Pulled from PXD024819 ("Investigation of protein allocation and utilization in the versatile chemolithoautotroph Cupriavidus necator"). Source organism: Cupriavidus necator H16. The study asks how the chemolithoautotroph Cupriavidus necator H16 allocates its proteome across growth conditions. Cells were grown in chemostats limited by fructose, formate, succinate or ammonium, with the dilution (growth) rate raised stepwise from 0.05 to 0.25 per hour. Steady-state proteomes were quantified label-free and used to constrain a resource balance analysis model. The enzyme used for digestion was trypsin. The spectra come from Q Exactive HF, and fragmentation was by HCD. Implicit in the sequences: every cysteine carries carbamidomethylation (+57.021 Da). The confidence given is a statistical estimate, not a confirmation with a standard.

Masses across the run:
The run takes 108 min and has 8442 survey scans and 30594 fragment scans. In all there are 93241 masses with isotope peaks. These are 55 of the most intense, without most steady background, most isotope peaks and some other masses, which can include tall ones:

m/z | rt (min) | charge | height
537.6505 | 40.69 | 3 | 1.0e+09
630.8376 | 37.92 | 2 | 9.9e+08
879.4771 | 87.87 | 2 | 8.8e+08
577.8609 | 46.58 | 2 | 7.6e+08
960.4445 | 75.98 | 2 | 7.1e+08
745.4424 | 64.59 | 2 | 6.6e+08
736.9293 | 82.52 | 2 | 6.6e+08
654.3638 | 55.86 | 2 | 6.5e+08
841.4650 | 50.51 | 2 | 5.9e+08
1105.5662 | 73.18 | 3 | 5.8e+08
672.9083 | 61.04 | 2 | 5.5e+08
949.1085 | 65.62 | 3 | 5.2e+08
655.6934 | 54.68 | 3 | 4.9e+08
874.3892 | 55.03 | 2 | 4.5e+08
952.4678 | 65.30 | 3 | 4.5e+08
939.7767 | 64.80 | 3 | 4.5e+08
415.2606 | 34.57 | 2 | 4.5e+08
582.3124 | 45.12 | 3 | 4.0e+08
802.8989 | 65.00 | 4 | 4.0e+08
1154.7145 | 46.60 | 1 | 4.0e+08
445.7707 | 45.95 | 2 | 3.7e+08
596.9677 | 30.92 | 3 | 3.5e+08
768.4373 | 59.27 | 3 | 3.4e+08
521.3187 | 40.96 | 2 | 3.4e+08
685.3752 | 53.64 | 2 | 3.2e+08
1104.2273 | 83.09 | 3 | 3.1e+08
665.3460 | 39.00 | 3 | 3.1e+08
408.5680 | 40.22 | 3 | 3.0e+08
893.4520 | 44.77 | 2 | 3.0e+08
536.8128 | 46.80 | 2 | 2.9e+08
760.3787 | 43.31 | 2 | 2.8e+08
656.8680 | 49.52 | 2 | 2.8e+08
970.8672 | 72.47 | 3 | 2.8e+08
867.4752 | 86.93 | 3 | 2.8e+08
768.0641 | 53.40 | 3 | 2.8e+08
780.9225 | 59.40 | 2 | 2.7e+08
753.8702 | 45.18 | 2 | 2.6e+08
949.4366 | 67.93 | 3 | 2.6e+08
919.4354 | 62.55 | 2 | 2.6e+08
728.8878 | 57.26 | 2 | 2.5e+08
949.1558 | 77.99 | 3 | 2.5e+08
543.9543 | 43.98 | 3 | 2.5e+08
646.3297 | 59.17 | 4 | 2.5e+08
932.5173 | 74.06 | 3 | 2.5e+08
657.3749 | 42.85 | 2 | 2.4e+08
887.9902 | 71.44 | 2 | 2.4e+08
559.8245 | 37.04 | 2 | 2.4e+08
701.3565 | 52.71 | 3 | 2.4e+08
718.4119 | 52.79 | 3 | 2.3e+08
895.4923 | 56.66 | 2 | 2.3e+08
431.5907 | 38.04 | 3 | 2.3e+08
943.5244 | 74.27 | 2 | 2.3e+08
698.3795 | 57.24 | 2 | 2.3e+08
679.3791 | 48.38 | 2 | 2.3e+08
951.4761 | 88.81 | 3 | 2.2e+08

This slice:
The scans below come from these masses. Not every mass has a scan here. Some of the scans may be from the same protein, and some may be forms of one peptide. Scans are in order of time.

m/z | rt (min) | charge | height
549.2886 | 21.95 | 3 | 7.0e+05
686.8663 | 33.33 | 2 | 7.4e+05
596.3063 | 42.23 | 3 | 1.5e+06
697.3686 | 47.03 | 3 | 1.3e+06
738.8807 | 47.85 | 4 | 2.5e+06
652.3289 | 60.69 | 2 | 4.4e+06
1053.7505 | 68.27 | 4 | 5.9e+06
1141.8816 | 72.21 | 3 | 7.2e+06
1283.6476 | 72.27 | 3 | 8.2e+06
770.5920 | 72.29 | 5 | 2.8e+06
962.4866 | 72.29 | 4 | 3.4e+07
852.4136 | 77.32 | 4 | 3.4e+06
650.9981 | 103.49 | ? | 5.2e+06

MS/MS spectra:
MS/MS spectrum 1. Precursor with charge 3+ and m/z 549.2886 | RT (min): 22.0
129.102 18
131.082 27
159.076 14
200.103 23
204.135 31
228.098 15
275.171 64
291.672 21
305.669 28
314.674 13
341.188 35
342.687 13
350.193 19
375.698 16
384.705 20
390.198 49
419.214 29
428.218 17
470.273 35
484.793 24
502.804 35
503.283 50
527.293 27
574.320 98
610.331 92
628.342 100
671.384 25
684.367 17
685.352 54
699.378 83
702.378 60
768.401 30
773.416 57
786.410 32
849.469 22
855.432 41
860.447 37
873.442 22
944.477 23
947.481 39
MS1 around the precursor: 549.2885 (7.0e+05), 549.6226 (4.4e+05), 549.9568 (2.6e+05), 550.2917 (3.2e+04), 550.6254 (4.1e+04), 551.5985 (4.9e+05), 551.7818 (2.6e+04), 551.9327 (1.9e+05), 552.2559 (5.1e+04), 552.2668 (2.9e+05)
What each peak is: 204.135 is y2 +GK, 275.171 is y3 +A, 390.198 is y4 +D, 503.283 is y5 +L, 574.320 is y6 +A, 702.378 is y7 +Q, 773.416 is y8 +A, 860.447 is y9 +S, 947.481 is y10 +S, 470.273 is b4, 527.293 is b5 +G, 628.342 is b6 +T, 314.674 is b6++, 699.378 is b7 +A, 350.193 is b7++, 786.410 is b8 +S, 873.442 is b9 +S, 944.477 is b10 +A, 129.102 is y1-H2O, 684.367 is y7-H2O, 685.352 is y7-NH3, 342.687 is y7-H2O++, 610.331 is b6-H2O, 305.669 is b6-H2O++, 341.188 is b7-H2O++, 768.401 is b8-H2O, 384.705 is b8-H2O++, 855.432 is b9-H2O, 428.218 is b9-H2O++, 671.384 is a7, 131.082 is int(GT-CO), 159.076 is int(GT), 200.103 is int(AQ)
Possible peptides:
1) RVVDGTASSAQALDAGK - 99%
Protein: Phosphotransferase family protein (H16_A1099, Q0KCN1)

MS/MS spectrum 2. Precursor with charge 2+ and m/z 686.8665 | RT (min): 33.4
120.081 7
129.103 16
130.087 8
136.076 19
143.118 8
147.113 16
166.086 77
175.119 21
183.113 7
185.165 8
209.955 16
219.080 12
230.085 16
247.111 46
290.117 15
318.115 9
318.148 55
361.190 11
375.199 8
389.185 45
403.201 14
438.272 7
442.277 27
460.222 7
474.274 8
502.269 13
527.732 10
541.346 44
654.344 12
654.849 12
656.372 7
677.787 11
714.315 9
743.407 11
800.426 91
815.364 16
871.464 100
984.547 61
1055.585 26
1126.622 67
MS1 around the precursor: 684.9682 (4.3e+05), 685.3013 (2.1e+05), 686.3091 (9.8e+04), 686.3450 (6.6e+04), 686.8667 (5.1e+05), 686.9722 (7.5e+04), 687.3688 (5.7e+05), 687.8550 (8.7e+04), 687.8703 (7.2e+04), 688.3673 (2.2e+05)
What each peak is: 175.119 is y1 +R, 442.277 is y4 +PVA, 541.346 is y5 +V, 656.372 is y6 +D, 743.407 is y7 +S, 800.426 is y8 +G, 871.464 is y9 +A, 984.547 is y10 +L, 1055.585 is y11 +A, 1126.622 is y12 +A, 247.111 is b2 +VM[Oxidation], 318.148 is b3 +A, 389.185 is b4 +A, 502.269 is b5 +L, 183.113 is b2-CH4SO, 438.272 is b5-CH4SO, 361.190 is a4, 474.274 is a5, 219.080 is int(M[Oxidation]A), 290.117 is int(M[Oxidation]AA), 403.201 is int(M[Oxidation]AAL)
Possible peptides:
1) VM[Oxidation]AALAGSDVPVAR - 99%
Protein: Phosphotransferase family protein (H16_A1099, Q0KCN1)

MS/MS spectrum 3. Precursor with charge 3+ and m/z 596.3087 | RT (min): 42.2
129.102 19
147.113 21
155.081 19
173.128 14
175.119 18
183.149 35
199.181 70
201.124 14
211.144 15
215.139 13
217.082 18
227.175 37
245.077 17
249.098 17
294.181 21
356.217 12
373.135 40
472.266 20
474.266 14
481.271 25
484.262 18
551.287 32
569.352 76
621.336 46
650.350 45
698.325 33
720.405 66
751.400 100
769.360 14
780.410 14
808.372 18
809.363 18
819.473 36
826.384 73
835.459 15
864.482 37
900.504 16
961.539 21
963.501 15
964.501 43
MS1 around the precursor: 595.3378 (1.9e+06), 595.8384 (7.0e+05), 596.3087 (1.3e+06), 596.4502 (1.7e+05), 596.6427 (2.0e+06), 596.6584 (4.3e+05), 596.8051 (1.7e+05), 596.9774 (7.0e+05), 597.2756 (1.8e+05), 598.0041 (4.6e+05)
What each peak is: 147.113 is y1 +K, 294.181 is y2 +F, 551.287 is y4 +EQ, 650.350 is y5 +V, 751.400 is y6 +T, 864.482 is y7 +L, 961.539 is y8 +P, 481.271 is y8++, 698.325 is b6, 769.360 is b7 +A, 826.384 is b8 +G, 129.102 is y1-H2O, 472.266 is y8-H2O++, 249.098 is b2-NH3, 808.372 is b8-H2O, 809.363 is b8-NH3, 155.081 is int(GP), 173.128 is int(TV-CO), 183.149 is int(PL-CO), 201.124 is int(TV), 211.144 is int(PL), 215.139 is int(LT)
Possible peptides:
1) QHVEGFAGPLTVEQFK - 99%
Protein: Phosphotransferase family protein (H16_A1099, Q0KCN1)

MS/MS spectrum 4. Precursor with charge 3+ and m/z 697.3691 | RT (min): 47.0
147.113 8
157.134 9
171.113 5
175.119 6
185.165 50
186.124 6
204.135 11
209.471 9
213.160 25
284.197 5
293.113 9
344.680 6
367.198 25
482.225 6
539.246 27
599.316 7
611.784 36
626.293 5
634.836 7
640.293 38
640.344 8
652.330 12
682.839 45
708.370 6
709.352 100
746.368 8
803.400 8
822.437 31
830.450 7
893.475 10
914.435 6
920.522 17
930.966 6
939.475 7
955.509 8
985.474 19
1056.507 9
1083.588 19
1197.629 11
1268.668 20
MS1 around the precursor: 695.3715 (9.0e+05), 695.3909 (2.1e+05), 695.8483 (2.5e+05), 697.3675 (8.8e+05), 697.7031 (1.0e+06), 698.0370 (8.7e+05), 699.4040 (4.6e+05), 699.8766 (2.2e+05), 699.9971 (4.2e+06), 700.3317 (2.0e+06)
What each peak is: 147.113 is y1 +K, 204.135 is y2 +G, 367.198 is y3 +Y, 482.225 is y4 +D, 539.246 is y5 +G, 652.330 is y6 +L, 709.352 is y7 +G, 822.437 is y8 +I, 893.475 is y9 +A, 939.475 is y18++, 213.160 is b2 +VI, 284.197 is b3 +A, 920.522 is b9, 1083.588 is b10 +Y, 1197.629 is b11 +N, 599.316 is b11++, 1268.668 is b12 +A, 634.836 is b12++, 186.124 is y2-H2O, 930.966 is y18-NH3++, 185.165 is a2, 171.113 is int(IG)
Possible peptides:
1) VIAALHTVDYNAIGLGDYGK - 99%
Protein: Phosphotransferase family protein (H16_A1099, Q0KCN1)

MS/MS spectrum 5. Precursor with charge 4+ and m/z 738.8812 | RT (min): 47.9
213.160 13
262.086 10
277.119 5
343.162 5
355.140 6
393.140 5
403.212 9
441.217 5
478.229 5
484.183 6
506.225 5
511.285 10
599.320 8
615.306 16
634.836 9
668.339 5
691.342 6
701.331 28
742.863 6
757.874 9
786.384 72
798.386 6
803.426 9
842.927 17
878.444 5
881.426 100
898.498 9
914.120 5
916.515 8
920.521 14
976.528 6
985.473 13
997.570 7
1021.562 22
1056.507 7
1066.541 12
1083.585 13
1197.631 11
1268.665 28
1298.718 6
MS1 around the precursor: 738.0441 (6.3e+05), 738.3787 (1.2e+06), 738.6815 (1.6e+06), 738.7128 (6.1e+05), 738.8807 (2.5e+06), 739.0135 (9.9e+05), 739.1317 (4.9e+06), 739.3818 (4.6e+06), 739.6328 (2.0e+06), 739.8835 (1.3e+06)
Relative to scan 4, the neutral mass is about 862.41 Da heavier. The peaks in common include scan 4's b2, b9, b10, b11, b11++, b12 and b12++. Shifted by that mass: that scan's y2 to 1066.541 (y9 here).
What each peak is: 881.426 is y7, 441.217 is y7++, 1066.541 is y9 +GK, 615.306 is y10++ +Y, 701.331 is y12++ +GD, 757.874 is y13++ +L, 786.384 is y14++ +G, 842.927 is y15++ +I, 878.444 is y16++ +A, 914.120 is y25+++, 213.160 is b2 +VI, 920.521 is b9, 1083.585 is b10 +Y, 1197.631 is b11 +N, 599.320 is b11++, 1268.665 is b12 +A, 634.836 is b12++, 343.162 is int(GLGD), 393.140 is int(DYN)
Possible peptides:
1) VIAALHTVDYNAIGLGDYGKPGNYFQR - 90%
Protein: Phosphotransferase family protein (H16_A1099, Q0KCN1)

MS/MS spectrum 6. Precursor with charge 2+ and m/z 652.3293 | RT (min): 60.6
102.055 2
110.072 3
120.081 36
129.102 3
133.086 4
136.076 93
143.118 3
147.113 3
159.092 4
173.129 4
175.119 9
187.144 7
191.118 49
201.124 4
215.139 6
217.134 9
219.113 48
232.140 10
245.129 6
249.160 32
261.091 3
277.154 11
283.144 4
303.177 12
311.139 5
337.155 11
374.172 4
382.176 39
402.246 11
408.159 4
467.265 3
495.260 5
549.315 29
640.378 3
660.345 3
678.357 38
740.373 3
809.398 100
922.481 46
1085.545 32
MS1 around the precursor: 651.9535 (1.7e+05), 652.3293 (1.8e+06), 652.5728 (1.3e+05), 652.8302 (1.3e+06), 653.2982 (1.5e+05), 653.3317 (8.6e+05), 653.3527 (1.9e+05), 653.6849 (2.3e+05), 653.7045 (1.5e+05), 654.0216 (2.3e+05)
What each peak is: 175.119 is y1 +R, 232.140 is y2 +G, 303.177 is y3 +A, 402.246 is y4 +V, 549.315 is y5 +F, 678.357 is y6 +E, 809.398 is y7 +M, 922.481 is y8 +I, 1085.545 is y9 +Y, 219.113 is b2 +AF, 382.176 is b3 +Y, 495.260 is b4 +I, 660.345 is y6-H2O, 191.118 is a2, 467.265 is a4, 249.160 is int(YI-CO), 261.091 is int(ME), 277.154 is int(YI), 283.144 is int(FY-CO), 311.139 is int(FY), 374.172 is int(IME), 408.159 is int(MEF), 102.055 is Imm-E, 120.081 is Imm-F, 136.076 is Imm-Y
Possible peptides:
1) AFYIMEFVAGR - 99%
Protein: Phosphotransferase family protein (H16_A1099, Q0KCN1)

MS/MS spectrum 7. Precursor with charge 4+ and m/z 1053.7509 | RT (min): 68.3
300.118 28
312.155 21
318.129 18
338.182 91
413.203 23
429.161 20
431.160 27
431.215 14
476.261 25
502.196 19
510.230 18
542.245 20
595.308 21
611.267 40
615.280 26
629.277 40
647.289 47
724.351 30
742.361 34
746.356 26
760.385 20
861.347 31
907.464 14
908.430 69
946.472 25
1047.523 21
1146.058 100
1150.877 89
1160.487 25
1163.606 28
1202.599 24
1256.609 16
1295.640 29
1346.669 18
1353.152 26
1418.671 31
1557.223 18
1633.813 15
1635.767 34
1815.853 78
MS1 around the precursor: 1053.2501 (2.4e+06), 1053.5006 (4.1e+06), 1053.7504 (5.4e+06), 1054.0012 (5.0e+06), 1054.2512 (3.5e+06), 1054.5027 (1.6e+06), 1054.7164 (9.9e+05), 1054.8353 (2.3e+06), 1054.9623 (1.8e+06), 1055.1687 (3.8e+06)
What each peak is: 338.182 is y2 +YR, 510.230 is y4 +GD, 746.356 is y6 +VH, 946.472 is y8 +SI, 1047.523 is y9 +T, 1346.669 is y12 +ADL, 1815.853 is y16, 908.430 is y16++, 1146.058 is y20++, 1202.599 is y21++ +L, 1295.640 is y22++ +W, 1353.152 is y23++ +D, 1418.671 is y24++ +M, 1150.877 is y30+++, 431.215 is b4, 647.289 is b6 +ES, 312.155 is b3-H2O, 413.203 is b4-H2O, 542.245 is b5-H2O, 629.277 is b6-H2O, 742.361 is b7-H2O, 300.118 is int(SET-H2O), 318.129 is int(SET), 431.160 is int(PSMD), 476.261 is int(LPQH), 502.196 is int(PSMDA), 615.280 is int(PSMDAL)
Possible peptides:
1) LSETESIPSMDALMDWLPQHIPQEDADLTSIVHGDYR at M+2 - 90%
Protein: Phosphotransferase family protein (H16_A1099, Q0KCN1)

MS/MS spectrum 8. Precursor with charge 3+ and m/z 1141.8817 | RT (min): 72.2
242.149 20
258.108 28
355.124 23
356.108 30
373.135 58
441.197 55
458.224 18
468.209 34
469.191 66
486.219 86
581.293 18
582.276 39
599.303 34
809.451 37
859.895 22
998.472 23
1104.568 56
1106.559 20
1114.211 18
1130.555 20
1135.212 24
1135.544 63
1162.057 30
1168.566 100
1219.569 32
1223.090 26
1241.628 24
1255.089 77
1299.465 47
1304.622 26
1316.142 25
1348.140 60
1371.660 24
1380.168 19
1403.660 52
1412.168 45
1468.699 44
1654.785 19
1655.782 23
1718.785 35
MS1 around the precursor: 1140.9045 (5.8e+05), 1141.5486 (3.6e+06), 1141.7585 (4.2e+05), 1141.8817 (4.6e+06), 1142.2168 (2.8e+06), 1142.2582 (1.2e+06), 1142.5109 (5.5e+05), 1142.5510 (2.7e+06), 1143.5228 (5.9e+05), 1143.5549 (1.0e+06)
What each peak is: 809.451 is y7, 1168.566 is y10 +PM[Oxidation]D, 1468.699 is y12 +YH, 1718.785 is y14 +SY, 859.895 is y14++, 1162.057 is y19++, 1219.569 is y20++ +D, 1255.089 is y21++ +A, 1304.622 is y22++ +V, 1348.140 is y23++ +S, 1412.168 is y24++ +Q, 258.108 is b2 +QE, 373.135 is b3 +D, 486.219 is b4 +L, 599.303 is b5 +I, 1104.568 is y10-CH4SO, 1241.628 is y11-CH4SO, 1654.785 is y14-CH4SO, 1223.090 is y21-CH4SO++, 1316.142 is y23-CH4SO++, 1380.168 is y24-CH4SO++, 1403.660 is y24-NH3++, 355.124 is b3-H2O, 356.108 is b3-NH3, 468.209 is b4-H2O, 469.191 is b4-NH3, 581.293 is b5-H2O, 582.276 is b5-NH3, 458.224 is a4, 1135.212 is precursor-H2O+++, 1135.544 is precursor-NH3+++, 242.149 is int(IQ), 1655.782 is y14-CH4SO iso1
Possible peptides:
1) QEDLIQSVADSLQYISYYHPM[Oxidation]DYITSLGR at M+2 - 90%
Protein: Fumarate hydratase class I (fumA, Q0K8Q6)

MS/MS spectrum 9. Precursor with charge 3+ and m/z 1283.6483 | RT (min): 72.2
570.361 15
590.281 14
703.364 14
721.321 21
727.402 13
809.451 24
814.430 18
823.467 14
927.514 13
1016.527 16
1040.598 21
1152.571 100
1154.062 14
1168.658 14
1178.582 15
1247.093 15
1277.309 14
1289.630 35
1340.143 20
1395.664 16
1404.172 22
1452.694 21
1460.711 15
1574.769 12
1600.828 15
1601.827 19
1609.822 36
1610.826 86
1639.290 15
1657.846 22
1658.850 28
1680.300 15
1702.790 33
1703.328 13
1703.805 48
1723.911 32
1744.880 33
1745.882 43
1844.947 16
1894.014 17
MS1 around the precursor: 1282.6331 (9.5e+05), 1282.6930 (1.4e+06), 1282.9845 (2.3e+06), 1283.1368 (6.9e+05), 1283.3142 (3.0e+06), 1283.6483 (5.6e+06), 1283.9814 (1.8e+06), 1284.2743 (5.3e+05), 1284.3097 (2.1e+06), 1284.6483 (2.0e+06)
What each peak is: 809.451 is y7, 1152.571 is y10 +PMD, 1289.630 is y11 +H, 1452.694 is y12 +Y, 1702.790 is y14 +SY, 1154.062 is y19++, 1247.093 is y21++ +AD, 1340.143 is y23++ +SV, 1404.172 is y24++ +Q, 1460.711 is y25++ +I, 1574.769 is y27++ +DL, 1639.290 is y28++ +E, 1703.328 is y29++ +Q, 1178.582 is y30+++ +K, 570.361 is b5, 814.430 is b7 +ED, 927.514 is b8 +L, 1040.598 is b9 +I, 1168.658 is b10 +Q, 1016.527 is b18++, 1395.664 is y24-NH3++, 1610.826 is b15-NH3, 1723.911 is b16-NH3, 1277.309 is precursor-NH3+++, 721.321 is int(PMDYIT), 1703.805 is y14 iso1
Possible peptides:
1) TVIKQEDLIQSVADSLQYISYYHPMDYITSLGR at M+2 - 99%
Protein: Fumarate hydratase class I (fumA, Q0K8Q6)

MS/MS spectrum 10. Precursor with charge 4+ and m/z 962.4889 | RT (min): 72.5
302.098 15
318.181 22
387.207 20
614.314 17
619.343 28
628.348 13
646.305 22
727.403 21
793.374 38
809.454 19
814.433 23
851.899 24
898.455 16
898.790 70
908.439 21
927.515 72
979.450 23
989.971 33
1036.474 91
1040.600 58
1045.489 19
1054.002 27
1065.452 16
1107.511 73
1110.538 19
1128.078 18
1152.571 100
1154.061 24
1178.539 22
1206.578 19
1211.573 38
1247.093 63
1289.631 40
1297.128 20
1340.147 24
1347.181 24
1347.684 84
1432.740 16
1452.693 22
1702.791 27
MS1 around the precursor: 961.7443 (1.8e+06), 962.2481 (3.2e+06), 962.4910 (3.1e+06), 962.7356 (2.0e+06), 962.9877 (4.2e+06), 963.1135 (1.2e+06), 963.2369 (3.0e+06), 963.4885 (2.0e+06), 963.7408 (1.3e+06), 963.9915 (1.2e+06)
What each peak is: 809.454 is y7, 1152.571 is y10 +PMD, 1289.631 is y11 +H, 1452.693 is y12 +Y, 1702.791 is y14 +SY, 851.899 is y14++, 908.439 is y15++ +I, 989.971 is y16++ +Y, 1054.002 is y17++ +Q, 1110.538 is y18++ +L, 1154.061 is y19++ +S, 1211.573 is y20++ +D, 1247.093 is y21++ +A, 1340.147 is y23++ +SV, 814.433 is b7, 927.515 is b8 +L, 1040.600 is b9 +I, 628.348 is b11++ +QS, 1045.489 is y17-NH3++, 619.343 is b11-H2O++
Possible peptides:
1) TVIKQEDLIQSVADSLQYISYYHPMDYITSLGR - 99%
Protein: Fumarate hydratase class I (fumA, Q0K8Q6)

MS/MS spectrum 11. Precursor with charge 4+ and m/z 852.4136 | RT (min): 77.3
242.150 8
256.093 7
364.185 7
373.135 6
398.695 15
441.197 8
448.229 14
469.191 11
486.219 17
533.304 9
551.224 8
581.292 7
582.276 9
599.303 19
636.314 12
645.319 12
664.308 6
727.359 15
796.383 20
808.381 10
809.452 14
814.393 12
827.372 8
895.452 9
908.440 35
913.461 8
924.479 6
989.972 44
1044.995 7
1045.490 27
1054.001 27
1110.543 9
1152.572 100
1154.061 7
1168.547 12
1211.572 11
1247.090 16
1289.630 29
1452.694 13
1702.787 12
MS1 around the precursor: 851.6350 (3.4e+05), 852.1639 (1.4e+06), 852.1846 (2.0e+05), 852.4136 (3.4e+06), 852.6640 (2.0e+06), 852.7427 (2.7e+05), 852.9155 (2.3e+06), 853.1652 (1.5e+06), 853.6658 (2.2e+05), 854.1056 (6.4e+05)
What each peak is: 533.304 is y5, 809.452 is y7 +YI, 924.479 is y8 +D, 1152.572 is y10 +PM, 1289.630 is y11 +H, 645.319 is y11++, 1452.694 is y12 +Y, 808.381 is y13++ +Y, 1702.787 is y14 +S, 908.440 is y15++ +I, 989.972 is y16++ +Y, 1054.001 is y17++ +Q, 1110.543 is y18++ +L, 1154.061 is y19++ +S, 1211.572 is y20++ +D, 1247.090 is y21++ +A, 373.135 is b3 +QED, 486.219 is b4 +L, 599.303 is b5 +I, 727.359 is b6 +Q, 814.393 is b7 +S, 913.461 is b8 +V, 636.314 is y11-H2O++, 1044.995 is y17-H2O++, 1045.490 is y17-NH3++, 469.191 is b4-NH3, 581.292 is b5-H2O, 582.276 is b5-NH3, 796.383 is b7-H2O, 895.452 is b8-H2O, 1168.547 is b11-H2O, 242.150 is int(IQ), 364.185 is int(YIS), 551.224 is int(SYYH)
Possible peptides:
1) QEDLIQSVADSLQYISYYHPMDYITSLGR at M+1 - 99%
Protein: Fumarate hydratase class I (fumA, Q0K8Q6)

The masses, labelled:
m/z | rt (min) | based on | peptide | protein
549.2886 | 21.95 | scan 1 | RVVDGTASSAQALDAGK | Phosphotransferase family protein (Q0KCN1)
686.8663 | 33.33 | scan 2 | VM[Oxidation]AALAGSDVPVAR | Phosphotransferase family protein (Q0KCN1)
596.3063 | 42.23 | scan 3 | QHVEGFAGPLTVEQFK | Phosphotransferase family protein (Q0KCN1)
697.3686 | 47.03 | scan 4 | VIAALHTVDYNAIGLGDYGK | Phosphotransferase family protein (Q0KCN1)
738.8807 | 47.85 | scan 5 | VIAALHTVDYNAIGLGDYGKPGNYFQR | Phosphotransferase family protein (Q0KCN1)
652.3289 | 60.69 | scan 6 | AFYIMEFVAGR | Phosphotransferase family protein (Q0KCN1)
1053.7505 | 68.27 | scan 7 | LSETESIPSMDALMDWLPQHIPQEDADLTSIVHGDYR at M+2 | Phosphotransferase family protein (Q0KCN1)
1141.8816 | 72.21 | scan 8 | QEDLIQSVADSLQYISYYHPM[Oxidation]DYITSLGR at M+2 | fumA
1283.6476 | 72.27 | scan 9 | TVIKQEDLIQSVADSLQYISYYHPMDYITSLGR at M+2 | fumA
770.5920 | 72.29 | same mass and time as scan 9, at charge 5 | TVIKQEDLIQSVADSLQYISYYHPMDYITSLGR at M+2 | fumA
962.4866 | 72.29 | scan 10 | TVIKQEDLIQSVADSLQYISYYHPMDYITSLGR | fumA
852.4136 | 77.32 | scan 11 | QEDLIQSVADSLQYISYYHPMDYITSLGR at M+1 | fumA
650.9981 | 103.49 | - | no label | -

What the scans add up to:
- Scans 1, 2, 3, 4, 5, 6 and 7: 7 peptides of Phosphotransferase family protein (H16_A1099, Q0KCN1). These scans cover residues 31-46, 88-101, 115-125, 150-176, 187-223 and 324-340 of its 358 residues.
- Scans 8, 9, 10 and 11: 2 peptides of Fumarate hydratase class I (fumA, Q0K8Q6). These scans cover residues 2-34 of its 507 residues.